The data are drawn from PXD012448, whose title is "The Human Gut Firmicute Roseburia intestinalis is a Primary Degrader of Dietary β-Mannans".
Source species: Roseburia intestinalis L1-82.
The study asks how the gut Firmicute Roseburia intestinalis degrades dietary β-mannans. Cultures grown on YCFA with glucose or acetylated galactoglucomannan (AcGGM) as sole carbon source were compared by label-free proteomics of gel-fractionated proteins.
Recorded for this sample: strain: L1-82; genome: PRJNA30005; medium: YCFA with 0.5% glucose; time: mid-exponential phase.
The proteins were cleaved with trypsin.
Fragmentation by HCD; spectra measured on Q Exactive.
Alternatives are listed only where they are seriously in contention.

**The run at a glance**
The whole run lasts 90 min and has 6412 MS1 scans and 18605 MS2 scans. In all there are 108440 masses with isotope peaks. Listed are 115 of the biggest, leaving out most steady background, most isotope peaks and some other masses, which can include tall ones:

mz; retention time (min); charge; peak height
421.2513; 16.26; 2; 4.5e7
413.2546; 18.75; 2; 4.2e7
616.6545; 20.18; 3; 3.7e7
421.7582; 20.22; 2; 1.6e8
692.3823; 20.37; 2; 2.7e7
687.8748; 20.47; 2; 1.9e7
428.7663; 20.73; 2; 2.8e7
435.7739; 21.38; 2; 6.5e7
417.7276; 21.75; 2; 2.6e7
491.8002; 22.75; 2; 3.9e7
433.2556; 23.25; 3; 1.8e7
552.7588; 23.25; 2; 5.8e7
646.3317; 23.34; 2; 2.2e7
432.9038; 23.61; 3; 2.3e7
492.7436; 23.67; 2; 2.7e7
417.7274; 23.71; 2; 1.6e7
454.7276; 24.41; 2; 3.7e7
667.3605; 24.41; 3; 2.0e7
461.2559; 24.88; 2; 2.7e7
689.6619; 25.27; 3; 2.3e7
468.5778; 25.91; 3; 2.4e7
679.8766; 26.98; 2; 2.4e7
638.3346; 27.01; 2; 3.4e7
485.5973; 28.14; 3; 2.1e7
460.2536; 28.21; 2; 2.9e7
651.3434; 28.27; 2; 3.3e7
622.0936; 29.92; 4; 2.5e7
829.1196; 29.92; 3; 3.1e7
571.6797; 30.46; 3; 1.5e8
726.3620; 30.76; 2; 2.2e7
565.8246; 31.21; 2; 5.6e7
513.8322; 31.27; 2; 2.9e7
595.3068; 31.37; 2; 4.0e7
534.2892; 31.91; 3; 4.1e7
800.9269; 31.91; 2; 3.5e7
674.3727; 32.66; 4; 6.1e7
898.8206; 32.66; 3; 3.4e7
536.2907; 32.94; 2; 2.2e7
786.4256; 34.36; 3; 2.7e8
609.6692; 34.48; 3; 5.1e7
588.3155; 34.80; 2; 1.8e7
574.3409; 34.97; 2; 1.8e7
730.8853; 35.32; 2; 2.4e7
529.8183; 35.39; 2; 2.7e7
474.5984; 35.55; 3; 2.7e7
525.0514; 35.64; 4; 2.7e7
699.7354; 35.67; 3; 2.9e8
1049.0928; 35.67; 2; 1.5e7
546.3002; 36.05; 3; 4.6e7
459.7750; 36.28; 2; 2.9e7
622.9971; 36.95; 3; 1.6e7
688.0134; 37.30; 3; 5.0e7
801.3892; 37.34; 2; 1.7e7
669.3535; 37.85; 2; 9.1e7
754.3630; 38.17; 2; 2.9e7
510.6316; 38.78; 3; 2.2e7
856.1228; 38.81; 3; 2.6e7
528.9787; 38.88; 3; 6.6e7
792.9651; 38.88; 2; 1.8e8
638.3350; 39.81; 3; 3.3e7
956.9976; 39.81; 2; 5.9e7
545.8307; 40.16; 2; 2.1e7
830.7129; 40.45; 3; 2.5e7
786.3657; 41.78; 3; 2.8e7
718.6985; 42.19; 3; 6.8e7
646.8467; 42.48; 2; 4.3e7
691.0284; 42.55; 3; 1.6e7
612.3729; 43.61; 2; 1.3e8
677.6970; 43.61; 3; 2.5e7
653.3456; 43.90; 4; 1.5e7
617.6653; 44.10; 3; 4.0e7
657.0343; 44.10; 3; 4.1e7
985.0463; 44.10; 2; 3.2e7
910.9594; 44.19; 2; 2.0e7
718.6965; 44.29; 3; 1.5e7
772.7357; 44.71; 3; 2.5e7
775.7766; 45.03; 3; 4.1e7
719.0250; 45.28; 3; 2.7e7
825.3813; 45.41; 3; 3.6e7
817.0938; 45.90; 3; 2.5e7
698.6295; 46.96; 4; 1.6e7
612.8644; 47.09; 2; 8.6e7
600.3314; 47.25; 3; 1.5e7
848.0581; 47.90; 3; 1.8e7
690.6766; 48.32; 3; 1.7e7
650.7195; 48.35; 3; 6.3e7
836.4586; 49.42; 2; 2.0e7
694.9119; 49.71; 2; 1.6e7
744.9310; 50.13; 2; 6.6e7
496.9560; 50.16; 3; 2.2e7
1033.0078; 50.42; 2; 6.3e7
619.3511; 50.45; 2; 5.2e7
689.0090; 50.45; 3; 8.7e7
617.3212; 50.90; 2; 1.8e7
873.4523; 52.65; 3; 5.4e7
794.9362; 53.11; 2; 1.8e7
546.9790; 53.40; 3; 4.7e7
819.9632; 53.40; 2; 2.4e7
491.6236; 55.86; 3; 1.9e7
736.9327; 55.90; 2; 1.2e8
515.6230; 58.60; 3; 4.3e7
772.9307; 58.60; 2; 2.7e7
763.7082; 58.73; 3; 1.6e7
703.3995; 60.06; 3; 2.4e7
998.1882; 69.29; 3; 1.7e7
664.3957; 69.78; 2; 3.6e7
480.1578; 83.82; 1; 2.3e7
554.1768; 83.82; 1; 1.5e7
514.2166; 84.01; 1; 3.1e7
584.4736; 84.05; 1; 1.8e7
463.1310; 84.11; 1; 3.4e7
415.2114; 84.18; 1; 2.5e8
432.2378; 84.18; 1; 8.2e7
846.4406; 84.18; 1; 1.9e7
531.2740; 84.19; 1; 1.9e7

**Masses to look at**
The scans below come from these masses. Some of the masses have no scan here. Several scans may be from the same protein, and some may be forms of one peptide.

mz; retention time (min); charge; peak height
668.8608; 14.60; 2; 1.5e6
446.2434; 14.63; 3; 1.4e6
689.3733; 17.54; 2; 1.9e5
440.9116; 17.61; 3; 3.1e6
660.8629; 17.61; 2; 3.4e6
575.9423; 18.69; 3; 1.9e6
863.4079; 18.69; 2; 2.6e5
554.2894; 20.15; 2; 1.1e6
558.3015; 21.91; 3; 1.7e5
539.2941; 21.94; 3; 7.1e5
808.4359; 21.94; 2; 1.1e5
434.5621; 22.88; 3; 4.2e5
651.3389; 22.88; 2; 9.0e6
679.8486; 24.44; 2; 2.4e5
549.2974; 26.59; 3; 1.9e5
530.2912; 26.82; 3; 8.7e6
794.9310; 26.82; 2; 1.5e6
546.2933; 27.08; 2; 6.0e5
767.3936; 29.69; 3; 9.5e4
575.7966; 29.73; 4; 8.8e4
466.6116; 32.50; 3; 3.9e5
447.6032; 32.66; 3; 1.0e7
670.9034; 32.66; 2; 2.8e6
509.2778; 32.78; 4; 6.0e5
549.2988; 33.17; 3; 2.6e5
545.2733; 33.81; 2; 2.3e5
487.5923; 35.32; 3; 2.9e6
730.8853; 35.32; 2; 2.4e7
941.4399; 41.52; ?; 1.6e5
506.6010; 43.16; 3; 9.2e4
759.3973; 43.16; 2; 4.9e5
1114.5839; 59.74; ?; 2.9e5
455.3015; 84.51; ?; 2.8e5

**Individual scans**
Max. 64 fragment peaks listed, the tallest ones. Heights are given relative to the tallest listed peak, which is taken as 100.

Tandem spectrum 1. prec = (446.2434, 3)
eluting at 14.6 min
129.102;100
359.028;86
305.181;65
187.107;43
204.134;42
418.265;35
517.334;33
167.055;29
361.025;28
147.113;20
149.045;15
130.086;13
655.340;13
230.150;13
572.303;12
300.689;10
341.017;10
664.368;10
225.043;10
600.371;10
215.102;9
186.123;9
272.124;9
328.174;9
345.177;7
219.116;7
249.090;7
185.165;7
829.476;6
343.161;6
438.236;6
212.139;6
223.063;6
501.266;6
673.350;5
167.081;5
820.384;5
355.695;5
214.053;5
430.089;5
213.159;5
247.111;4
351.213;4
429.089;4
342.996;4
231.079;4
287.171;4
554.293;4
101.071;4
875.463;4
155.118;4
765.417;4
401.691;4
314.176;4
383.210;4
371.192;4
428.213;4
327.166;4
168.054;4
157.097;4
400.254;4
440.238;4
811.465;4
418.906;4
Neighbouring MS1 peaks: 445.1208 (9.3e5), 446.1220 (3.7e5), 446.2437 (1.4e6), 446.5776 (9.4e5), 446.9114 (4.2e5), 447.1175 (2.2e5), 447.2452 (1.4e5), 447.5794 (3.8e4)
Suggested sequence: TKDVGATM(ox)VITGK
Certainty: firm
Source protein: Membrane-associated protease 1 (RIL182_02785, C7GEE9)
Annotation:
147.113 y1
204.134 y2
305.181 y3
418.265 y4
517.334 y5
664.368 y6
765.417 y7
383.210 y7++
554.293 y11++
230.150 b2
345.177 b3
501.266 b5
572.303 b6
673.350 b7
820.384 b8
129.102 y1-H2O
130.086 y1-NH3
186.123 y2-H2O
187.107 y2-NH3
287.171 y3-H2O
400.254 y4-H2O
600.371 y6-CH4SO
351.213 y7-CH4SO++
829.476 y9-CH4SO
875.463 y9-H2O
438.236 y9-H2O++
212.139 b2-H2O
327.166 b3-H2O
655.340 b7-H2O
328.174 b7-H2O++
401.691 b8-H2O++
440.238 precursor-H2O+++
157.097 internal-VG
185.165 internal-VI-CO
213.159 internal-VI
215.102 internal-DV
219.116 internal-M(ox)V-CO
231.079 internal-TM(ox)-H2O
247.111 internal-M(ox)V
249.090 internal-TM(ox)
272.124 internal-DVG
343.161 internal-DVGA

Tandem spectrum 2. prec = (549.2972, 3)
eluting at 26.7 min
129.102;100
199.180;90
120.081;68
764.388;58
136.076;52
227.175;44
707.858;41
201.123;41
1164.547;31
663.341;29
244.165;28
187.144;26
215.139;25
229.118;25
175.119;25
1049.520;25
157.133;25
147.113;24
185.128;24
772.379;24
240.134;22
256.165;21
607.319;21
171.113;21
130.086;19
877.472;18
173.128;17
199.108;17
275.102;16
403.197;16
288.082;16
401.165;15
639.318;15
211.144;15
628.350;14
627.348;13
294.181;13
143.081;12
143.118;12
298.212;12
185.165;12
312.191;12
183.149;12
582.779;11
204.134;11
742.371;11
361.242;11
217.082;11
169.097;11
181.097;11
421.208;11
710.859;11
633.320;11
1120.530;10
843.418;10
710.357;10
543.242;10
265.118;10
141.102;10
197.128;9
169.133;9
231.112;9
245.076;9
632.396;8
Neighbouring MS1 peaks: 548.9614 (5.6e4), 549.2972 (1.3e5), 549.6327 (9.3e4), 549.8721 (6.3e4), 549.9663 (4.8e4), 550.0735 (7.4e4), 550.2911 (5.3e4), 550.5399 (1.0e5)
Suggested sequence: ILAALDGDITD(cam)STRK
Certainty: fair
Source protein: Membrane-associated protease 1 (RIL182_02785, C7GEE9), if the peptide is right
Annotation:
147.113 y1
663.341 y5
764.388 y6
877.472 y7
1049.520 y9
1164.547 y10
582.779 y10++
639.318 y11++
710.357 y13++
227.175 b2
298.212 b3
129.102 y1-H2O
130.086 y1-NH3
199.180 a2
256.165 internal-LAA
288.082 internal-DGD
401.165 internal-LDGD
710.859 y13++ isotope

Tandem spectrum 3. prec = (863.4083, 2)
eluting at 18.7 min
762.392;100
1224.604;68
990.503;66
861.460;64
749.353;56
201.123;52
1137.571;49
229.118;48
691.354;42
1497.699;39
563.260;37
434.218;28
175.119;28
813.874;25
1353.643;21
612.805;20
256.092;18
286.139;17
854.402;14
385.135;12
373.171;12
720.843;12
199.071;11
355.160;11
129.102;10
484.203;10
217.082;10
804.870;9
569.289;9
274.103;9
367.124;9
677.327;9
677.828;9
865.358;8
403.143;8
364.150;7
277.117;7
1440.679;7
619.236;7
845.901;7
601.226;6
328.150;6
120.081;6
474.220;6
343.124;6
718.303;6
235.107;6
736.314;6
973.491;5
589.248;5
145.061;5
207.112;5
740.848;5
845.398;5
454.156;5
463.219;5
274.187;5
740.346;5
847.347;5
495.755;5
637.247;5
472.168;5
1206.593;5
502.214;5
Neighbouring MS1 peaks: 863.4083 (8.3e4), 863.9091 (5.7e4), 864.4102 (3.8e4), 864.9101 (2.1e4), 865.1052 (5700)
Suggested sequence: VEGSESFEVAKEC(cam)VR
Certainty: firm
Source protein: Membrane-associated protease 1 (RIL182_02785, C7GEE9)
Annotation:
175.119 y1
274.187 y2
434.218 y3
563.260 y4
691.354 y5
762.392 y6
861.460 y7
990.503 y8
495.755 y8++
1137.571 y9
569.289 y9++
1224.604 y10
612.805 y10++
1353.643 y11
677.327 y11++
1440.679 y12
720.843 y12++
1497.699 y13
749.353 y13++
813.874 y14++
229.118 b2
286.139 b3
373.171 b4
502.214 b5
589.248 b6
736.314 b7
865.358 b8
1206.593 y10-H2O
740.346 y13-H2O++
804.870 y14-H2O++
355.160 b4-H2O
484.203 b5-H2O
718.303 b7-H2O
847.347 b8-H2O
201.123 a2
474.220 a5
854.402 precursor-H2O++
145.061 internal-GS
199.071 internal-SE-H2O
207.112 internal-SF-CO
217.082 internal-SE
235.107 internal-SF
256.092 internal-EGS-H2O
274.103 internal-EGS
277.117 internal-FE
364.150 internal-ESF
403.143 internal-EGSE
463.219 internal-SFEV
120.081 F immonium
677.828 y11++ isotope
740.848 y13-H2O++ isotope

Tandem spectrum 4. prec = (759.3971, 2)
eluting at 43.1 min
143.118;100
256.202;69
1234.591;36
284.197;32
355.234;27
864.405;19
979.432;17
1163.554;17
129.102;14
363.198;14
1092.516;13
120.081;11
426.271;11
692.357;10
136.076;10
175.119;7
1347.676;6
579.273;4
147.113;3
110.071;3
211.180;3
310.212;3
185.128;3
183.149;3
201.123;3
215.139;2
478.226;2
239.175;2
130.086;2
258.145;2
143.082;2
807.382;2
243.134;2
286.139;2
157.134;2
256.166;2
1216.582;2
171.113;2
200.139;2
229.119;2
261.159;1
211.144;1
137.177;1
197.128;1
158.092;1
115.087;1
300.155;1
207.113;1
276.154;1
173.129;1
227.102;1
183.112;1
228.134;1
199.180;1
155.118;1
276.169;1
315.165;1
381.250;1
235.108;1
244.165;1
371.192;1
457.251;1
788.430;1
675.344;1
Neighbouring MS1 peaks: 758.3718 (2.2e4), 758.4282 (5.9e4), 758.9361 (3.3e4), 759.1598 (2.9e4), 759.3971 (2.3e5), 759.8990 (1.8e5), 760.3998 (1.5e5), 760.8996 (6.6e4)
Suggested sequence: (cam)-ILAALDGDITDSTR
Certainty: good
Source protein: Membrane-associated protease 1 (RIL182_02785, C7GEE9)
Annotation:
175.119 y1
276.169 y2
363.198 y3
478.226 y4
579.273 y5
692.357 y6
807.382 y7
864.405 y8
979.432 y9
1092.516 y10
1163.554 y11
1234.591 y12
1347.676 y13
171.113 b1
284.197 b2
355.234 b3
426.271 b4
158.092 y1-NH3
1216.582 y12-H2O
143.118 a1
256.202 a2
115.087 internal-AA-CO
143.082 internal-AA
157.134 internal-LA-CO
185.128 internal-LA
197.128 internal-IT-H2O
201.123 internal-LD-CO
215.139 internal-IT
229.119 internal-LD
256.166 internal-LAA
286.139 internal-LDG
300.155 internal-ALD
371.192 internal-AALD

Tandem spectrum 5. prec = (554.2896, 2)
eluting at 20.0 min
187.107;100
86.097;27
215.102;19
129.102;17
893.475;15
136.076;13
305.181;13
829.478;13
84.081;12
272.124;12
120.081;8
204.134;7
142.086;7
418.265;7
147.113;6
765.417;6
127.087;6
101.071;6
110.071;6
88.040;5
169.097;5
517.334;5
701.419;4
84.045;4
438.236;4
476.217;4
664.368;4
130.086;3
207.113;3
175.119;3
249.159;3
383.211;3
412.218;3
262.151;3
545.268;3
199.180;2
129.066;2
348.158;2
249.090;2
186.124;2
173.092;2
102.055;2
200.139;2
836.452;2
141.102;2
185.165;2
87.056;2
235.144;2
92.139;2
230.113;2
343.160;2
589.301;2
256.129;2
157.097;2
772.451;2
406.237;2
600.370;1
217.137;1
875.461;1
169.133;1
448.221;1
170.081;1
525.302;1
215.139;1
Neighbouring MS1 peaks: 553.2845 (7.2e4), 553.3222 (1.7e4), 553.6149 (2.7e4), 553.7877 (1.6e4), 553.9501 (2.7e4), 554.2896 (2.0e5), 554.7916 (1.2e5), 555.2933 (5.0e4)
Against scan 1, this peptide measures about 229.14 Da lighter. Recurring here: that scan's y1, y2, y3, y4, y5, y6, y7 and y7++. Moved by the same mass: scan 1's b5 to 272.124 (b3 here), b6 to 343.160 (b4 here).
Suggested sequence: DVGATM(ox)VITGK
Certainty: firm
Source protein: Membrane-associated protease 1 (RIL182_02785, C7GEE9)
Annotation:
147.113 y1
204.134 y2
305.181 y3
418.265 y4
517.334 y5
664.368 y6
765.417 y7
383.211 y7++
836.452 y8
893.475 y9
215.102 b2
272.124 b3
343.160 b4
129.102 y1-H2O
130.086 y1-NH3
186.124 y2-H2O
600.370 y6-CH4SO
701.419 y7-CH4SO
772.451 y8-CH4SO
829.478 y9-CH4SO
875.461 y9-H2O
438.236 y9-H2O++
88.040 a1
187.107 a2
101.071 internal-GA-CO
129.066 internal-GA
157.097 internal-VG
173.092 internal-AT
215.139 internal-IT
230.113 internal-GAT
249.090 internal-TM(ox)
348.158 internal-TM(ox)V
84.081 K-NH3 immonium
86.097 L/I immonium

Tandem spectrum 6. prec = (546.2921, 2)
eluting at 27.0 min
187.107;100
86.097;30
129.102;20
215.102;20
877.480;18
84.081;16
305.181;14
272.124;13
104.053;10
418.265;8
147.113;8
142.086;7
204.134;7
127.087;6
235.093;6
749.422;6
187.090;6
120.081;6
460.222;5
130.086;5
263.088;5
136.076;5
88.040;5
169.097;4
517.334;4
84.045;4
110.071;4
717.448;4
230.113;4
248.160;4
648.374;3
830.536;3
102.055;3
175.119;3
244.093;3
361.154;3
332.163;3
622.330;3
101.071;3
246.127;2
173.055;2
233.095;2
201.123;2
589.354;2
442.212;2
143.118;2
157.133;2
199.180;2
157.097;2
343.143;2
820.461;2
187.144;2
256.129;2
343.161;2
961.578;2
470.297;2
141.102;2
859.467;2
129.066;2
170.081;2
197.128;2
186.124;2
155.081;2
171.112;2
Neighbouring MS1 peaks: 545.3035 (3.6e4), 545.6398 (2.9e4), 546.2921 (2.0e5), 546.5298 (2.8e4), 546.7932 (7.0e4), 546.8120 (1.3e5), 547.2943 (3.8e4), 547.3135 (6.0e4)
Relative to scan 5, the neutral mass is about 15.99 Da lighter. Shared peaks include that scan's b2, b3, b4, y1, y2, y3, y4 and y5. Moved by the same mass: scan 5's y6 to 648.374, y7 to 749.422, y8 to 820.461, y9 to 877.480.
Suggested sequence: DVGATMVITGK
Certainty: firm
Source protein: Membrane-associated protease 1 (RIL182_02785, C7GEE9)
Annotation:
147.113 y1
204.134 y2
305.181 y3
418.265 y4
517.334 y5
648.374 y6
749.422 y7
820.461 y8
877.480 y9
215.102 b2
272.124 b3
343.161 b4
129.102 y1-H2O
130.086 y1-NH3
186.124 y2-H2O
859.467 y9-H2O
88.040 a1
187.107 a2
101.071 internal-GA-CO
129.066 internal-GA
157.097 internal-VG
230.113 internal-GAT
233.095 internal-TM
332.163 internal-TMV
361.154 internal-GATM
84.081 K-NH3 immonium
86.097 L/I immonium
104.053 M immonium
Probable co-eluting peptide: MMIKDILTK, charge 2, m/z 546.81; its peaks: y2 248.160, b2 263.088, y5 589.354, y6 717.448, y7 830.536, y8 961.578

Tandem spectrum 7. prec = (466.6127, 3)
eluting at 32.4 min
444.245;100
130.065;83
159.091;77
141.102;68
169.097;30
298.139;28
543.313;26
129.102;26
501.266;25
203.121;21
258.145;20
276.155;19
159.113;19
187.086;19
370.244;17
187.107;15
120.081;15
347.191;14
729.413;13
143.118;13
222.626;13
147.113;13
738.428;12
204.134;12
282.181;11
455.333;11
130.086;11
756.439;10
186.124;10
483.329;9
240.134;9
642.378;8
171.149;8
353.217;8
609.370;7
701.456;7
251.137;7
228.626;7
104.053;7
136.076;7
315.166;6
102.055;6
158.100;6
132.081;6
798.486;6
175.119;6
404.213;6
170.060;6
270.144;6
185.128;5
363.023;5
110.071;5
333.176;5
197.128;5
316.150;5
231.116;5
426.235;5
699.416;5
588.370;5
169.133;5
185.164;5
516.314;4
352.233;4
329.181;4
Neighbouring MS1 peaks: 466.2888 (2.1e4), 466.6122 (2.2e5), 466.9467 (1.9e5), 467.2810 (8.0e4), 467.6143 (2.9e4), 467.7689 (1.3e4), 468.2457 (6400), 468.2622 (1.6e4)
Suggested sequence: (cam)-KLALWSVVPAEK
Certainty: fair
Close rivals: K(cam)LALWSVVPAEK (speculative)
The site of the modification is ambiguous.
Source protein: Membrane-associated protease 1 (RIL182_02785, C7GEE9)
Annotation (first sequence):
147.113 y1
276.155 y2
347.191 y3
444.245 y4
222.626 y4++
543.313 y5
642.378 y6
729.413 y7
186.124 b1
370.244 b3
483.329 b4
756.439 b6
129.102 y1-H2O
130.086 y1-NH3
258.145 y2-H2O
329.181 y3-H2O
426.235 y4-H2O
282.181 b2-NH3
141.102 b2-H2O++
352.233 b3-H2O
353.217 b3-NH3
738.428 b6-H2O
455.333 a4
159.113 internal-SV-CO
169.097 internal-PA
169.133 internal-VP-CO
185.128 internal-LA
187.107 internal-SV
197.128 internal-VP
298.139 internal-PAE
102.055 E immonium
159.091 W immonium

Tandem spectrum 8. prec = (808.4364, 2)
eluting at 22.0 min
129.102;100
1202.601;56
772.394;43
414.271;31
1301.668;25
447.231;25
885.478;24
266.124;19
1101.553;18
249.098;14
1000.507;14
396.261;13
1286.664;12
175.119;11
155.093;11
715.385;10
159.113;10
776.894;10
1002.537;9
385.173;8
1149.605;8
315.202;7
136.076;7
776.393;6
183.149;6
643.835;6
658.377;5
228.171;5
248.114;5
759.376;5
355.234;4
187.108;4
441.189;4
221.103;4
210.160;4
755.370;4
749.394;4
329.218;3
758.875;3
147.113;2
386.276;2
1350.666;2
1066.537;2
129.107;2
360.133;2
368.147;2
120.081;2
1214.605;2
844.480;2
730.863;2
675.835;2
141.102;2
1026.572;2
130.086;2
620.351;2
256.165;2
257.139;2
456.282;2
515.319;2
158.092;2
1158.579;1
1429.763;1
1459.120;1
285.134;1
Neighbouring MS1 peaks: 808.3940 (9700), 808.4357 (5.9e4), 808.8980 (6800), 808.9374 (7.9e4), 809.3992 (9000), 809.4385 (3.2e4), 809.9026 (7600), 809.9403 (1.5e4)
Suggested sequence: SVKVTTDIPLDSNAR
Certainty: firm
Source protein: Membrane-associated protease 1 (RIL182_02785, C7GEE9)
Annotation:
175.119 y1
447.231 y4
772.394 y7
885.478 y8
1000.507 y9
1101.553 y10
1202.601 y11
1301.668 y12
1429.763 y13
715.385 y13++
187.108 b2
315.202 b3
414.271 b4
515.319 b5
844.480 b8
158.092 y1-NH3
755.370 y7-NH3
396.261 b4-H2O
159.113 a2
386.276 a4
228.171 internal-VK
329.218 internal-KVT

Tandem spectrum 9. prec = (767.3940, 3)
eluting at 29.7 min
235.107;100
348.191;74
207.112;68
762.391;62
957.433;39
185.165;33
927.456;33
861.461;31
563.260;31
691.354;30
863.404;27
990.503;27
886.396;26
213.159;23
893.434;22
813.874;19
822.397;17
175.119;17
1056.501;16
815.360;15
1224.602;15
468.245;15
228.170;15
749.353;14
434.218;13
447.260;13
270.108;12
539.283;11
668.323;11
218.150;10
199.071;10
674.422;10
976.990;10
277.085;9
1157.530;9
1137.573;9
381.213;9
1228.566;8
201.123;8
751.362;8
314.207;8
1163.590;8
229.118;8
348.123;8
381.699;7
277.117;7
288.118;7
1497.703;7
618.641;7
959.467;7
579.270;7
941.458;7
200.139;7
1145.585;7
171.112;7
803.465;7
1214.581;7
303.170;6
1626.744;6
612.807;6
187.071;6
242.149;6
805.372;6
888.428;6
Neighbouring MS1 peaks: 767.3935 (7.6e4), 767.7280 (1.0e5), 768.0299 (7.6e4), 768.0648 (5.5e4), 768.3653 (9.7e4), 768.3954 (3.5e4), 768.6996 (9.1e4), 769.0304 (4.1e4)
Compared with scan 3, this peptide measures about 574.36 Da heavier. The peaks in common include scan 3's y7, y8, y9, y10, y10++, y13, y13++ and y14++. Moved by the same mass: that scan's b2 to 803.465 (b7 here), b6 to 1163.590 (b11 here).
Suggested sequence: SFLVKVEGSESFEVAKEC(cam)VR
Certainty: firm
Source protein: Membrane-associated protease 1 (RIL182_02785, C7GEE9)
Annotation:
175.119 y1
434.218 y3
563.260 y4
691.354 y5
762.391 y6
381.699 y6++
861.461 y7
990.503 y8
1137.573 y9
1224.602 y10
612.807 y10++
1497.703 y13
749.353 y13++
1626.744 y14
813.874 y14++
863.404 y15++
927.456 y16++
976.990 y17++
235.107 b2
348.191 b3
447.260 b4
674.422 b6
803.465 b7
1163.590 b11
668.323 y11-H2O++
1145.585 b11-H2O
207.112 a2
171.112 internal-VA
185.165 internal-LV-CO
187.071 internal-EG
200.139 internal-AK
201.123 internal-VE-CO
213.159 internal-LV
228.170 internal-VK
229.118 internal-VE
277.117 internal-FE

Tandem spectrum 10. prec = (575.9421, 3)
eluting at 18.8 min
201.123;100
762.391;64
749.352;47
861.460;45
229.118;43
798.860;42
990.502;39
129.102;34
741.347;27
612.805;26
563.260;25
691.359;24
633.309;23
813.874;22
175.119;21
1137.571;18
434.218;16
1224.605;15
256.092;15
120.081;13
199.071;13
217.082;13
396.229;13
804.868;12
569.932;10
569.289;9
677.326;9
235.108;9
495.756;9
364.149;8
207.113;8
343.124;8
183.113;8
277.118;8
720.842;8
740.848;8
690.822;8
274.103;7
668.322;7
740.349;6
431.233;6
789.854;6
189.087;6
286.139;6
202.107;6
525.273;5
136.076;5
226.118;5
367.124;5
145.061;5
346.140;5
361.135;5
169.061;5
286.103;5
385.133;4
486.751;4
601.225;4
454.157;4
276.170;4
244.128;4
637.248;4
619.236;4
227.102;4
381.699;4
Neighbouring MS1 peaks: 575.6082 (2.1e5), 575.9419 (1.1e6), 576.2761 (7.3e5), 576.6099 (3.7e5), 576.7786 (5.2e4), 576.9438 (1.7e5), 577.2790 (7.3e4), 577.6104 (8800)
Same neutral mass as scan 3, in a different charge state and at about the same time. Recurring here: scan 3's y9, y9++, y10, y10++, y11++, y12++, y13++ and y14++.
Suggested sequence: VEGSESFEVAKEC(cam)VR
Certainty: firm
Source protein: Membrane-associated protease 1 (RIL182_02785, C7GEE9)
Annotation:
175.119 y1
434.218 y3
563.260 y4
691.359 y5
762.391 y6
381.699 y6++
861.460 y7
431.233 y7++
990.502 y8
495.756 y8++
1137.571 y9
569.289 y9++
1224.605 y10
612.805 y10++
677.326 y11++
720.842 y12++
749.352 y13++
813.874 y14++
229.118 b2
286.139 b3
486.751 y8-H2O++
668.322 y11-H2O++
740.349 y13-H2O++
804.868 y14-H2O++
201.123 a2
569.932 precursor-H2O+++
145.061 internal-GS
189.087 internal-SE-CO
199.071 internal-SE-H2O
207.113 internal-SF-CO
217.082 internal-SE
235.108 internal-SF
256.092 internal-EGS-H2O
274.103 internal-EGS
277.118 internal-FE
346.140 internal-ESF-H2O
361.135 internal-GSES
364.149 internal-ESF
120.081 F immonium
740.848 y13-H2O++ isotope

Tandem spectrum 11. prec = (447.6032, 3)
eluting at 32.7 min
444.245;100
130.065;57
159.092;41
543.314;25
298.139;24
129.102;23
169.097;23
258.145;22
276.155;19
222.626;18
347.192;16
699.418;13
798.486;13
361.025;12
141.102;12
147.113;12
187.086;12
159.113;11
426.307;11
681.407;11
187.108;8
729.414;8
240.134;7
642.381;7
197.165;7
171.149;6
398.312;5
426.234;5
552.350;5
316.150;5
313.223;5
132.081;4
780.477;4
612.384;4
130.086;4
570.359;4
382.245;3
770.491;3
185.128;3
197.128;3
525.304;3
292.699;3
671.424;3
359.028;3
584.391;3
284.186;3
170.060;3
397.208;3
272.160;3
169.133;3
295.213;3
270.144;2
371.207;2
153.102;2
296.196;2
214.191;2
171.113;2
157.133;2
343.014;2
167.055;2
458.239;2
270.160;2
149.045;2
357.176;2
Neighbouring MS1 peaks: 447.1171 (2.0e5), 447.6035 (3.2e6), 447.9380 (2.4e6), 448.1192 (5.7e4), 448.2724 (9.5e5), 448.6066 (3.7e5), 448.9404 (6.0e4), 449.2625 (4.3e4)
Suggested sequence: KLALWSVVPAEK
Certainty: firm
Source protein: Membrane-associated protease 1 (RIL182_02785, C7GEE9)
Annotation:
147.113 y1
276.155 y2
347.192 y3
444.245 y4
222.626 y4++
543.314 y5
272.160 y5++
642.381 y6
729.414 y7
313.223 b3
426.307 b4
612.384 b5
699.418 b6
798.486 b7
129.102 y1-H2O
130.086 y1-NH3
258.145 y2-H2O
426.234 y4-H2O
525.304 y5-H2O
295.213 b3-H2O
296.196 b3-NH3
681.407 b6-H2O
780.477 b7-H2O
214.191 a2
398.312 a4
584.391 a5
671.424 a6
770.491 a7
141.102 internal-PA-CO
157.133 internal-LA-CO
159.113 internal-SV-CO
169.097 internal-PA
169.133 internal-VP-CO
185.128 internal-LA
187.108 internal-SV
197.128 internal-VP
298.139 internal-PAE
371.207 internal-ALW
397.208 internal-VPAE
458.239 internal-ALWS
159.092 W immonium

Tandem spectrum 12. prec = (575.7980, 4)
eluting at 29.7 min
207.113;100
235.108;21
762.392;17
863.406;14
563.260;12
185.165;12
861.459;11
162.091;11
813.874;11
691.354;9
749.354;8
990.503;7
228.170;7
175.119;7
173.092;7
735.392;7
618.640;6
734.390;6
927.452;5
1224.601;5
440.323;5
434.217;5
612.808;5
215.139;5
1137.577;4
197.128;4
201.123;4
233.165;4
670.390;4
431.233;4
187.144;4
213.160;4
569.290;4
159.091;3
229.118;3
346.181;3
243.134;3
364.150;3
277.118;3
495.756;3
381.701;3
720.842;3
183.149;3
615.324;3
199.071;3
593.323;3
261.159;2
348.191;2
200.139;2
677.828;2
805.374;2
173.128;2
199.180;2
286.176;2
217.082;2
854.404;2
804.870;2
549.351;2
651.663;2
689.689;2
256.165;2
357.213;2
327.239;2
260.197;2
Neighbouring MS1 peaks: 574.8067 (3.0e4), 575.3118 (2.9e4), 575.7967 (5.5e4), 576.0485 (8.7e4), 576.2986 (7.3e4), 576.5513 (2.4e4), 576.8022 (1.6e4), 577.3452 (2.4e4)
The same neutral mass as scan 9, at another charge and at about the same time. The peaks in common include that scan's y8, y9, y10, y10++, y13++, y14++, y15++ and y16++.
Suggested sequence: SFLVKVEGSESFEVAKEC(cam)VR
Certainty: firm
Source protein: Membrane-associated protease 1 (RIL182_02785, C7GEE9)
Annotation:
175.119 y1
434.217 y3
563.260 y4
691.354 y5
346.181 y5++
762.392 y6
381.701 y6++
861.459 y7
431.233 y7++
990.503 y8
495.756 y8++
1137.577 y9
569.290 y9++
1224.601 y10
612.808 y10++
720.842 y12++
749.354 y13++
813.874 y14++
863.406 y15++
927.452 y16++
618.640 y16+++
651.663 y17+++
235.108 b2
348.191 b3
804.870 y14-H2O++
854.404 y15-H2O++
207.113 a2
185.165 internal-LV-CO
199.071 internal-SE-H2O
200.139 internal-AK
201.123 internal-VE-CO
213.160 internal-LV
217.082 internal-SE
228.170 internal-VK
229.118 internal-VE
233.165 internal-FL-CO
261.159 internal-FL
277.118 internal-FE
327.239 internal-VKV
357.213 internal-KVE
364.150 internal-ESF
440.323 internal-LVKV
805.374 y14-H2O++ isotope

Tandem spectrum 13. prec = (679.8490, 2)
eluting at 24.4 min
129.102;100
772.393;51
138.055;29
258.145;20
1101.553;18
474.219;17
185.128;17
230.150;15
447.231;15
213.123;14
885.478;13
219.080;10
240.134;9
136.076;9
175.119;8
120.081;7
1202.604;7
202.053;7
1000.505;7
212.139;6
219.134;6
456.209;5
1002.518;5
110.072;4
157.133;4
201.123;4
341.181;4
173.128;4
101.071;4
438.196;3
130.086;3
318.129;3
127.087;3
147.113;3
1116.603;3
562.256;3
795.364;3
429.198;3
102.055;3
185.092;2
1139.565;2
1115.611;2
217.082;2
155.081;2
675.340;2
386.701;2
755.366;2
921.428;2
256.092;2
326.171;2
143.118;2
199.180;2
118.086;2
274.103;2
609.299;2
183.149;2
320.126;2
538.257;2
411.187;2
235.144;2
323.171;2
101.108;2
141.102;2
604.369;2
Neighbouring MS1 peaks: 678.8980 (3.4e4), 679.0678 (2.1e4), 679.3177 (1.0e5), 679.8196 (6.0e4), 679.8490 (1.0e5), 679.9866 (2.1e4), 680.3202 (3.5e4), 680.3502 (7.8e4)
Against scan 8, the neutral mass is about 257.17 Da lighter. Recurring here: scan 8's y1, y4, y7, y8, y9, y10 and y11. Shifted by that mass: scan 8's b5 to 258.145 (b2 here).
Suggested sequence: (cam)-VTTDIPLDSNAR
Certainty: good
Source protein: Membrane-associated protease 1 (RIL182_02785, C7GEE9)
Annotation:
175.119 y1
447.231 y4
562.256 y5
675.340 y6
772.393 y7
386.701 y7++
885.478 y8
1000.505 y9
1101.553 y10
1202.604 y11
258.145 b2
474.219 b4
755.366 y7-NH3
240.134 b2-H2O
341.181 b3-H2O
456.209 b4-H2O
129.102 a1
230.150 a2
217.082 internal-TD
318.129 internal-TTD
326.171 internal-DIP

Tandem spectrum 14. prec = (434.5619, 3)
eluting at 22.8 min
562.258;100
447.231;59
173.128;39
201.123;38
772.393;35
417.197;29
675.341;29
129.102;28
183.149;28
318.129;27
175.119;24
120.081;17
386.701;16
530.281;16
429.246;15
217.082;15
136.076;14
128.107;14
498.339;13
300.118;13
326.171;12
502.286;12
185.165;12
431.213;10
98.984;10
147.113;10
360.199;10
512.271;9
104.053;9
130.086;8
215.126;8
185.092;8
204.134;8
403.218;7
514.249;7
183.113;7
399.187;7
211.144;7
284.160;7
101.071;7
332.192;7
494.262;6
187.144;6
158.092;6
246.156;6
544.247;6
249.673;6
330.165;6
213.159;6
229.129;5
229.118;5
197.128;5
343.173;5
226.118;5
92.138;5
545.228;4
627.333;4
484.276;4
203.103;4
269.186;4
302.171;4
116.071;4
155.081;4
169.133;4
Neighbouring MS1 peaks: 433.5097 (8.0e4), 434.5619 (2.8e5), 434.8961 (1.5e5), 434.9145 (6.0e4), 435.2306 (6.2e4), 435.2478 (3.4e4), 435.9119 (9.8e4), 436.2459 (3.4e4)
Compared with scan 13, the neutral mass is about 57.02 Da lighter. The peaks in common include that scan's y1, y4, y5, y6, y7 and y7++. Shifted by that mass: scan 13's b2 to 201.123, b4 to 417.197.
Suggested sequence: VTTDIPLDSNAR
Certainty: firm
Source protein: Membrane-associated protease 1 (RIL182_02785, C7GEE9)
Annotation:
175.119 y1
246.156 y2
360.199 y3
447.231 y4
562.258 y5
675.341 y6
772.393 y7
386.701 y7++
201.123 b2
302.171 b3
417.197 b4
530.281 b5
627.333 b6
158.092 y1-NH3
229.129 y2-NH3
343.173 y3-NH3
544.247 y5-H2O
545.228 y5-NH3
183.113 b2-H2O
284.160 b3-H2O
399.187 b4-H2O
512.271 b5-H2O
173.128 a2
502.286 a5
183.149 internal-IP-CO
185.092 internal-TT-H2O
203.103 internal-TT
211.144 internal-IP
217.082 internal-TD
229.118 internal-DI
300.118 internal-TTD-H2O
318.129 internal-TTD
326.171 internal-DIP
330.165 internal-TDI
431.213 internal-TTDI

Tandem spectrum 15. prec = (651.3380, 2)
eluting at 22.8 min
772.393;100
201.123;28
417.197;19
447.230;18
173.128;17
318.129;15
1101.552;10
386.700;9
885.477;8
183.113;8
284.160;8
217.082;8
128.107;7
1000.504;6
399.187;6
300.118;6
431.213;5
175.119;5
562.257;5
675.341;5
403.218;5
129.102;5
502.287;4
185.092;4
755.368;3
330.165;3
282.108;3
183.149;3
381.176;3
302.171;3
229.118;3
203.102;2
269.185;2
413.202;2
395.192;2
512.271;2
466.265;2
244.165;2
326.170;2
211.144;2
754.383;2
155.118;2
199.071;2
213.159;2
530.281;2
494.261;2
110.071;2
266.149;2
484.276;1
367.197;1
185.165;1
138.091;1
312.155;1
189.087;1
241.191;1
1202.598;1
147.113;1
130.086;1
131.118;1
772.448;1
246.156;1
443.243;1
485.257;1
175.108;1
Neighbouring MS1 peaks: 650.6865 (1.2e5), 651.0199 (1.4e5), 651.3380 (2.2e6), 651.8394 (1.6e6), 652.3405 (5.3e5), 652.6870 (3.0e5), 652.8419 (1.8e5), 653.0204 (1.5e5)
Same neutral mass as scan 14, at another charge and at about the same time. The peaks in common include scan 14's b5, y1, y2, y4, y5, y6, y7 and y7++.
Suggested sequence: VTTDIPLDSNAR
Certainty: firm
Source protein: Membrane-associated protease 1 (RIL182_02785, C7GEE9)
Annotation:
175.119 y1
246.156 y2
447.230 y4
562.257 y5
675.341 y6
772.393 y7
386.700 y7++
885.477 y8
443.243 y8++
1000.504 y9
1101.552 y10
1202.598 y11
201.123 b2
302.171 b3
417.197 b4
530.281 b5
754.383 y7-H2O
755.368 y7-NH3
183.113 b2-H2O
284.160 b3-H2O
399.187 b4-H2O
512.271 b5-H2O
173.128 a2
502.287 a5
175.108 internal-TT-CO
183.149 internal-IP-CO
185.092 internal-TT-H2O
189.087 internal-TD-CO
199.071 internal-TD-H2O
203.102 internal-TT
211.144 internal-IP
217.082 internal-TD
229.118 internal-DI
300.118 internal-TTD-H2O
312.155 internal-TDI-H2O
318.129 internal-TTD
326.170 internal-DIP
330.165 internal-TDI
413.202 internal-PLDS
431.213 internal-TTDI

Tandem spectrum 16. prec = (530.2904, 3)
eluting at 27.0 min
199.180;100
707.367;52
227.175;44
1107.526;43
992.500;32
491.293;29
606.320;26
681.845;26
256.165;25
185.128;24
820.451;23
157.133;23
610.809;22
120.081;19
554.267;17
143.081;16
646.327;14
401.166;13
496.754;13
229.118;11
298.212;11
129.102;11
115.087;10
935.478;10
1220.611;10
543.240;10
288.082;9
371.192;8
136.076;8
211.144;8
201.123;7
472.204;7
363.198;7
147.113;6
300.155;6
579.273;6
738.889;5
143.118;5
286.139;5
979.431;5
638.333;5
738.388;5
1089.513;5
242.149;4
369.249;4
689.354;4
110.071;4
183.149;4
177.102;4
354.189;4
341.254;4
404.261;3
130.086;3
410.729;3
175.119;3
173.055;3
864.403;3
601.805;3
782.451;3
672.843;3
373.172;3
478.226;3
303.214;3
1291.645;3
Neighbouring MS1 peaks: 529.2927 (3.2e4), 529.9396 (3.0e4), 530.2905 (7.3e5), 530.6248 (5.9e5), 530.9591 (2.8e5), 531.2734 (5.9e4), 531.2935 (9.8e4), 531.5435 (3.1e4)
Suggested sequence: ILAALDGDITDSTRK
Certainty: firm
Source protein: Membrane-associated protease 1 (RIL182_02785, C7GEE9)
Annotation:
147.113 y1
303.214 y2
404.261 y3
491.293 y4
606.320 y5
707.367 y6
354.189 y6++
820.451 y7
410.729 y7++
935.478 y8
992.500 y9
496.754 y9++
1107.526 y10
554.267 y10++
1220.611 y11
610.809 y11++
1291.645 y12
646.327 y12++
681.845 y13++
738.388 y14++
227.175 b2
298.212 b3
369.249 b4
129.102 y1-H2O
130.086 y1-NH3
689.354 y6-H2O
1089.513 y10-H2O
601.805 y11-H2O++
672.843 y13-H2O++
199.180 a2
341.254 a4
115.087 internal-AA-CO
143.081 internal-AA
157.133 internal-LA-CO
173.055 internal-DG
185.128 internal-LA
201.123 internal-LD-CO
229.118 internal-LD
256.165 internal-LAA
286.139 internal-LDG
288.082 internal-DGD
300.155 internal-ALD
371.192 internal-AALD
401.166 internal-LDGD
738.889 y14++ isotope

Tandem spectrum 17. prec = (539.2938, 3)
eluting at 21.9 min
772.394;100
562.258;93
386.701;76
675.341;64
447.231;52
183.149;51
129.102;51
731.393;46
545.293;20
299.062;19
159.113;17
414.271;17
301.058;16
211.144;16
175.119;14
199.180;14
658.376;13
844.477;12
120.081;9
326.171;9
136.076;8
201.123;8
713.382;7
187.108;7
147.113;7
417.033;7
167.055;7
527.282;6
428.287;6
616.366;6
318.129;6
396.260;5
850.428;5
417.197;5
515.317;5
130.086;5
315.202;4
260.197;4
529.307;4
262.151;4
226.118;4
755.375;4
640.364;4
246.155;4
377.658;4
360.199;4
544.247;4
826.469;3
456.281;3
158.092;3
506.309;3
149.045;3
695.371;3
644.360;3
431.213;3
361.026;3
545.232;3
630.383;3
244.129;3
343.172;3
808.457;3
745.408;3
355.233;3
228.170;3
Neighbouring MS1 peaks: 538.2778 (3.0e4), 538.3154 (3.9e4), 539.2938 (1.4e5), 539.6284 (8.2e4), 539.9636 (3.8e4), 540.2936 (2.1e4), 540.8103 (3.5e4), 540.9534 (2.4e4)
Same neutral mass as scan 8, at another charge and at about the same time. Shared peaks include scan 8's b2, b3, b4, b5, b8, y1, y4 and y7.
Suggested sequence: SVKVTTDIPLDSNAR
Certainty: firm
Source protein: Membrane-associated protease 1 (RIL182_02785, C7GEE9)
Annotation:
175.119 y1
246.155 y2
360.199 y3
447.231 y4
562.258 y5
675.341 y6
772.394 y7
386.701 y7++
187.108 b2
315.202 b3
414.271 b4
515.317 b5
616.366 b6
731.393 b7
844.477 b8
158.092 y1-NH3
343.172 y3-NH3
544.247 y5-H2O
545.232 y5-NH3
396.260 b4-H2O
713.382 b7-H2O
826.469 b8-H2O
159.113 a2
183.149 internal-IP-CO
201.123 internal-VT
211.144 internal-IP
228.170 internal-VK
318.129 internal-TTD
326.171 internal-DIP
417.197 internal-VTTD
428.287 internal-VKVT
431.213 internal-TTDI

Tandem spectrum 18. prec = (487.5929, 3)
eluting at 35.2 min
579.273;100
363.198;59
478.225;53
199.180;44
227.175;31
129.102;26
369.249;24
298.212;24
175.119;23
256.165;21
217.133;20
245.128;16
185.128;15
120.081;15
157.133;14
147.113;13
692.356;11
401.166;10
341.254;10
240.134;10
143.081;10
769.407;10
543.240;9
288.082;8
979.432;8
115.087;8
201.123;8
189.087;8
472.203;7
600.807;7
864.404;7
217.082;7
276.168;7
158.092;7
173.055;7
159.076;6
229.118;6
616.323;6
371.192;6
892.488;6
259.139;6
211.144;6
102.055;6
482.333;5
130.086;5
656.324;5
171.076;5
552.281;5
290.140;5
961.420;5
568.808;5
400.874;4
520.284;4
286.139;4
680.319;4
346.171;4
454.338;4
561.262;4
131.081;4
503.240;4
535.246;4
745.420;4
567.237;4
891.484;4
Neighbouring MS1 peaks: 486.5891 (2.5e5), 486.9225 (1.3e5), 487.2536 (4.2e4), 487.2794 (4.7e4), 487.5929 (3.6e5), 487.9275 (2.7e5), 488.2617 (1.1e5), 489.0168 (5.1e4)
Against scan 4, the neutral mass is about 57.02 Da lighter. Recurring here: scan 4's y1, y2, y3, y4, y5, y6, y8 and y9. Shifted by that mass: that scan's b2 to 227.175, b3 to 298.212, b4 to 369.249.
Suggested sequence: ILAALDGDITDSTR
Certainty: firm
Source protein: Membrane-associated protease 1 (RIL182_02785, C7GEE9)
Annotation:
175.119 y1
276.168 y2
363.198 y3
478.225 y4
579.273 y5
290.140 y5++
692.356 y6
864.404 y8
979.432 y9
227.175 b2
298.212 b3
369.249 b4
482.333 b5
769.407 b8
158.092 y1-NH3
259.139 y2-NH3
346.171 y3-NH3
561.262 y5-H2O
961.420 y9-H2O
199.180 a2
341.254 a4
454.338 a5
115.087 internal-AA-CO
143.081 internal-AA
157.133 internal-LA-CO
171.076 internal-ST-H2O
173.055 internal-DG
185.128 internal-LA
189.087 internal-ST
201.123 internal-LD-CO
217.082 internal-TD
229.118 internal-LD
256.165 internal-LAA
286.139 internal-LDG
288.082 internal-DGD
371.192 internal-AALD
401.166 internal-LDGD

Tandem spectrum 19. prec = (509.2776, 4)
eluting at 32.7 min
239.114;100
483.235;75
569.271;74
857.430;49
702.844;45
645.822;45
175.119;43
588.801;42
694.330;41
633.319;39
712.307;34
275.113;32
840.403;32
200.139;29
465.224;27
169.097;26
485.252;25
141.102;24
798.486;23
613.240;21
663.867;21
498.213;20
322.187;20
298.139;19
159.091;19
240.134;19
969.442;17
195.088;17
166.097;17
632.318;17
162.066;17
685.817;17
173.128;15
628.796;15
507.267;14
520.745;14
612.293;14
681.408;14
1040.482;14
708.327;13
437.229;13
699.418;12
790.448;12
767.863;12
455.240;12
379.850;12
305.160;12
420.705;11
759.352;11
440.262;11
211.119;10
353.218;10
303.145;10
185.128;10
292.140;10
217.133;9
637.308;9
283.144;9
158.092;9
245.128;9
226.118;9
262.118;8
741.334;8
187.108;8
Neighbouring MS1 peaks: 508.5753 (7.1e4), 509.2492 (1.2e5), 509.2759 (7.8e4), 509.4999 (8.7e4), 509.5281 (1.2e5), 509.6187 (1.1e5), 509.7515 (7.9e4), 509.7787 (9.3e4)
Relative to scan 11, this peptide measures about 693.29 Da heavier. Recurring here: that scan's b6 and b7. Moved by the same mass, divided by the ion's charge: that scan's y1 to 840.403 (y6 here), y2 to 969.442 (y7 here), y3 to 1040.482 (y8 here), y4++ to 569.271 (y9++ here).
Suggested sequence: KLALWSVVPAEKVDC(cam)YR
Certainty: firm
Source protein: Membrane-associated protease 1 (RIL182_02785, C7GEE9)
Annotation:
175.119 y1
498.213 y3
613.240 y4
712.307 y5
840.403 y6
420.705 y6++
969.442 y7
1040.482 y8
520.745 y8++
569.271 y9++
379.850 y9+++
699.418 b6
798.486 b7
158.092 y1-NH3
702.844 y12-H2O++
681.408 b6-H2O
298.139 internal-PAE
159.091 W immonium
Probable co-eluting peptide: HTPFFNNYRPQFYFR, charge 4, m/z 509.25; its peaks: b2 239.114, y2 322.187, b4 483.235, y3 485.252, y4 632.318, y6 857.430

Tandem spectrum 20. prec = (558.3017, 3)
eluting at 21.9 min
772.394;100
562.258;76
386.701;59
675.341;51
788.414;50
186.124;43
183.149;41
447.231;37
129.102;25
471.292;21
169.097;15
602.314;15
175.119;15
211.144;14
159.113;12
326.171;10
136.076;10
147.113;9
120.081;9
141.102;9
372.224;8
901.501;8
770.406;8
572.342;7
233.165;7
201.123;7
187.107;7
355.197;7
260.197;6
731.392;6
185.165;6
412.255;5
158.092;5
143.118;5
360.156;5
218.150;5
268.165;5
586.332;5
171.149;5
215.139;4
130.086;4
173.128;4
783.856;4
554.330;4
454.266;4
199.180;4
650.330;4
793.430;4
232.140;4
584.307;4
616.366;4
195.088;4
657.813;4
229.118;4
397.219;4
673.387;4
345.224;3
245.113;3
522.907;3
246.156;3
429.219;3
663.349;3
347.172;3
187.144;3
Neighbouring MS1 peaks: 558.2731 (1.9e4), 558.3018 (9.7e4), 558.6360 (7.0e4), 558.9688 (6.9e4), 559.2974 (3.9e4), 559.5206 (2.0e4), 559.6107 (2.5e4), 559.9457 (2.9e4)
Against scan 17, the neutral mass is about 57.02 Da heavier. Shared peaks include that scan's b2, y1, y2, y4, y5, y6, y7 and y7++. Moved by the same mass: scan 17's b3 to 372.224, b4 to 471.292, b5 to 572.342, b6 to 673.387, b7 to 788.414.
Suggested sequence: SVK(cam)VTTDIPLDSNAR
Certainty: good
Close rivals: (cam)-SVKVTTDIPLDSNAR (speculative)
The site of the modification is ambiguous.
Source protein: Membrane-associated protease 1 (RIL182_02785, C7GEE9)
Annotation (first sequence):
175.119 y1
246.156 y2
447.231 y4
562.258 y5
675.341 y6
772.394 y7
386.701 y7++
793.430 y14++
187.107 b2
372.224 b3
471.292 b4
572.342 b5
673.387 b6
788.414 b7
901.501 b8
158.092 y1-NH3
429.219 y4-H2O
169.097 b2-H2O
355.197 b3-NH3
454.266 b4-NH3
554.330 b5-H2O
770.406 b7-H2O
159.113 a2
173.128 internal-VT-CO
183.149 internal-IP-CO
201.123 internal-VT
211.144 internal-IP
229.118 internal-DI
326.171 internal-DIP

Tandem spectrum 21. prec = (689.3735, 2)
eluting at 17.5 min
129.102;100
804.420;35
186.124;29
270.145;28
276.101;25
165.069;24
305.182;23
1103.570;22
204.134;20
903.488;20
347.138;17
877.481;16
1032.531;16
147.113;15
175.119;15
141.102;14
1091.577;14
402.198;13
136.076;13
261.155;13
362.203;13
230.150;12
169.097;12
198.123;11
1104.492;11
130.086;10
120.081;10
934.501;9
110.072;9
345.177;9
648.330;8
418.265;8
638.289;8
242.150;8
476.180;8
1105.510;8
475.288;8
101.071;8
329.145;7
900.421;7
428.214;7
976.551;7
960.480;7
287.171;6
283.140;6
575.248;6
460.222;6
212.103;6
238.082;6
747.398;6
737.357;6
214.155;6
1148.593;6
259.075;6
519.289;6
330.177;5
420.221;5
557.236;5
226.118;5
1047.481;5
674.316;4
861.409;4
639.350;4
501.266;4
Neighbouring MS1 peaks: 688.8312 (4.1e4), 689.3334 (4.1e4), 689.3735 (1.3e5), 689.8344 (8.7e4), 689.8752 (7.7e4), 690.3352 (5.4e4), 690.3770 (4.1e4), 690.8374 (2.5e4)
Suggested sequence: TK(cam)DVGATMVITGK
Certainty: tentative
Close rivals: (cam)-TKDVGATMVITGK (speculative)
The site of the modification is ambiguous.
Source protein: Membrane-associated protease 1 (RIL182_02785, C7GEE9), if the peptide is right
Annotation (first sequence):
147.113 y1
204.134 y2
305.182 y3
418.265 y4
877.481 y9
976.551 y10
1091.577 y11
287.171 b2
402.198 b3
501.266 b4
861.409 b8
960.480 b9
129.102 y1-H2O
130.086 y1-NH3
186.124 y2-H2O
270.145 b2-NH3

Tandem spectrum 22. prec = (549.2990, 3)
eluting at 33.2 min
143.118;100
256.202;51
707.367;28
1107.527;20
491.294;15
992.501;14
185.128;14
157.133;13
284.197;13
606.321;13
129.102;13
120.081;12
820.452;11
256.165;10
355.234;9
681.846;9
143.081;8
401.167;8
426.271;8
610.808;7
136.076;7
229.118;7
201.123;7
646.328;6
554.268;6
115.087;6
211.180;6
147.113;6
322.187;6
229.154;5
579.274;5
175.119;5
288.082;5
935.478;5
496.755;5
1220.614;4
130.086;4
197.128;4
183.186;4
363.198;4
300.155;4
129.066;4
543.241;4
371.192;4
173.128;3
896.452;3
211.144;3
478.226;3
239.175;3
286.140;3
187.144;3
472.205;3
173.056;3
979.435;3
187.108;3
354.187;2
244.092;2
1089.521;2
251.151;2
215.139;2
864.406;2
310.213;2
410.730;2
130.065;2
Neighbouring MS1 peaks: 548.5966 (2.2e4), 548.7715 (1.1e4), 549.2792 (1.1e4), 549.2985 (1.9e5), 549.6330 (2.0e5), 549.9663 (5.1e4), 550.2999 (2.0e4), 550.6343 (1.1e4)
Against scan 16, this peptide measures about 57.03 Da heavier. Shared peaks include scan 16's y9, y9++, y10, y10++, y11, y11++, y12++ and y13++. Shifted by that mass: scan 16's b2 to 284.197, b3 to 355.234, b4 to 426.271.
Suggested sequence: (cam)-ILAALDGDITDSTRK
Certainty: fair
Source protein: Membrane-associated protease 1 (RIL182_02785, C7GEE9), if the peptide is right
Annotation:
147.113 y1
491.294 y4
606.321 y5
707.367 y6
354.187 y6++
820.452 y7
410.730 y7++
935.478 y8
992.501 y9
496.755 y9++
1107.527 y10
554.268 y10++
1220.614 y11
610.808 y11++
646.328 y12++
681.846 y13++
284.197 b2
355.234 b3
426.271 b4
129.102 y1-H2O
130.086 y1-NH3
1089.521 y10-H2O
143.118 a1
256.202 a2
115.087 internal-AA-CO
143.081 internal-AA
157.133 internal-LA-CO
173.056 internal-DG
185.128 internal-LA
187.144 internal-IT-CO
197.128 internal-IT-H2O
201.123 internal-LD-CO
215.139 internal-IT
229.118 internal-LD
256.165 internal-LAA
286.140 internal-LDG
288.082 internal-DGD
300.155 internal-ALD
371.192 internal-AALD
401.167 internal-LDGD

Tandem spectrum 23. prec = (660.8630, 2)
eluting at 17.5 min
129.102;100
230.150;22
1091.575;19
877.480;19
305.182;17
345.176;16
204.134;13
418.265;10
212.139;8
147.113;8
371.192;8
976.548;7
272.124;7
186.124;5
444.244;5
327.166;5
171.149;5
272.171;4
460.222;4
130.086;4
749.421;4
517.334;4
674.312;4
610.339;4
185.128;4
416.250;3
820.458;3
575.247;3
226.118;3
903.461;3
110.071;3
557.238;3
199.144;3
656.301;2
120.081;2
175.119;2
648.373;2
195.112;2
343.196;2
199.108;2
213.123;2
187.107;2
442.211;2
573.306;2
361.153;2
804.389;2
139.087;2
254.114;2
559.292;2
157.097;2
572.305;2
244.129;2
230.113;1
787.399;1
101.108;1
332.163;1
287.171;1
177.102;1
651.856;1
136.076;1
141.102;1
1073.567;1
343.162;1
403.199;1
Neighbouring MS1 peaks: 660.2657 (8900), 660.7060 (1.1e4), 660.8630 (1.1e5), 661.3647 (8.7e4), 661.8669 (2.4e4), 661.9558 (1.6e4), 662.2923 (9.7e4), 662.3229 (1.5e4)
Compared with scan 1, this peptide measures about 16.00 Da lighter. Recurring here: scan 1's b2, b3, b6, y1, y2, y3, y4 and y5. Shifted by that mass: scan 1's b8 to 804.389, y6 to 648.373, y7 to 749.421.
Suggested sequence: TKDVGATMVITGK
Certainty: firm
Source protein: Membrane-associated protease 1 (RIL182_02785, C7GEE9)
Annotation:
147.113 y1
204.134 y2
305.182 y3
418.265 y4
517.334 y5
648.373 y6
749.421 y7
820.458 y8
877.480 y9
976.548 y10
1091.575 y11
610.339 y12++
230.150 b2
345.176 b3
444.244 b4
572.305 b6
804.389 b8
903.461 b9
129.102 y1-H2O
130.086 y1-NH3
186.124 y2-H2O
187.107 y2-NH3
287.171 y3-H2O
1073.567 y11-H2O
212.139 b2-H2O
213.123 b2-NH3
327.166 b3-H2O
416.250 a4
651.856 precursor-H2O++
157.097 internal-VG
230.113 internal-GAT
244.129 internal-KD
272.124 internal-DVG
332.163 internal-TMV
343.162 internal-DVGA
343.196 internal-KDV
361.153 internal-GATM
403.199 internal-ATMV
101.108 K immonium

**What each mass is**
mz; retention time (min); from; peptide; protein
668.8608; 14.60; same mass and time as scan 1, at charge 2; TKDVGATM(ox)VITGK; Membrane-associated protease 1 (C7GEE9)
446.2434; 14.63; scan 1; TKDVGATM(ox)VITGK; Membrane-associated protease 1 (C7GEE9)
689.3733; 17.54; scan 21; TK(cam)DVGATMVITGK (only a guess); Membrane-associated protease 1 (C7GEE9), if the peptide is right
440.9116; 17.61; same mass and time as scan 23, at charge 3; TKDVGATMVITGK; Membrane-associated protease 1 (C7GEE9)
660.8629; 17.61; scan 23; TKDVGATMVITGK; Membrane-associated protease 1 (C7GEE9)
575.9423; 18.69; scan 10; VEGSESFEVAKEC(cam)VR; Membrane-associated protease 1 (C7GEE9)
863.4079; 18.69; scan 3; VEGSESFEVAKEC(cam)VR; Membrane-associated protease 1 (C7GEE9)
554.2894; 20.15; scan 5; DVGATM(ox)VITGK; Membrane-associated protease 1 (C7GEE9)
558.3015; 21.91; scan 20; SVK(cam)VTTDIPLDSNAR (site uncertain); Membrane-associated protease 1 (C7GEE9)
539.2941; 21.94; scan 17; SVKVTTDIPLDSNAR; Membrane-associated protease 1 (C7GEE9)
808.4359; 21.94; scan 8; SVKVTTDIPLDSNAR; Membrane-associated protease 1 (C7GEE9)
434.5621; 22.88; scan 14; VTTDIPLDSNAR; Membrane-associated protease 1 (C7GEE9)
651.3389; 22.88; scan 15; VTTDIPLDSNAR; Membrane-associated protease 1 (C7GEE9)
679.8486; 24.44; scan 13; (cam)-VTTDIPLDSNAR; Membrane-associated protease 1 (C7GEE9)
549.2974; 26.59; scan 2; ILAALDGDITD(cam)STRK (uncertain); Membrane-associated protease 1 (C7GEE9), if the peptide is right
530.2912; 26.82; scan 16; ILAALDGDITDSTRK; Membrane-associated protease 1 (C7GEE9)
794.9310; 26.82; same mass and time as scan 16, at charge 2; ILAALDGDITDSTRK; Membrane-associated protease 1 (C7GEE9)
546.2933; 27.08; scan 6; DVGATMVITGK; Membrane-associated protease 1 (C7GEE9)
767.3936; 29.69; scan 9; SFLVKVEGSESFEVAKEC(cam)VR; Membrane-associated protease 1 (C7GEE9)
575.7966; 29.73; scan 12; SFLVKVEGSESFEVAKEC(cam)VR; Membrane-associated protease 1 (C7GEE9)
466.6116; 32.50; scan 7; (cam)-KLALWSVVPAEK (site uncertain); Membrane-associated protease 1 (C7GEE9)
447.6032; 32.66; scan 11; KLALWSVVPAEK; Membrane-associated protease 1 (C7GEE9)
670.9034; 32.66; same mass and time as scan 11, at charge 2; KLALWSVVPAEK; Membrane-associated protease 1 (C7GEE9)
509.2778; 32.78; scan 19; KLALWSVVPAEKVDC(cam)YR; Membrane-associated protease 1 (C7GEE9)
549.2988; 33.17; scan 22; (cam)-ILAALDGDITDSTRK (uncertain); Membrane-associated protease 1 (C7GEE9), if the peptide is right
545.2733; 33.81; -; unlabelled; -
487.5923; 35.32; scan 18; ILAALDGDITDSTR; Membrane-associated protease 1 (C7GEE9)
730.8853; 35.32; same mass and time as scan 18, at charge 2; ILAALDGDITDSTR; Membrane-associated protease 1 (C7GEE9)
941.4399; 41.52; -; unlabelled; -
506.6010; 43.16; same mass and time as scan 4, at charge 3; (cam)-ILAALDGDITDSTR; Membrane-associated protease 1 (C7GEE9)
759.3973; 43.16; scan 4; (cam)-ILAALDGDITDSTR; Membrane-associated protease 1 (C7GEE9)
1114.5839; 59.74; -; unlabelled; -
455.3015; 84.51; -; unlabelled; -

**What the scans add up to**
- Scans 1, 3, 4, 5, 6, 7, 8, 9, 10, 11, 12, 13, 14, 15, 16, 17, 18, 19, 20 and 23: 10 peptides of Membrane-associated protease 1 (RIL182_02785, C7GEE9). These scans cover residues 2-80 of its 141 residues. Scans 2, 21 and 22 may belong here too.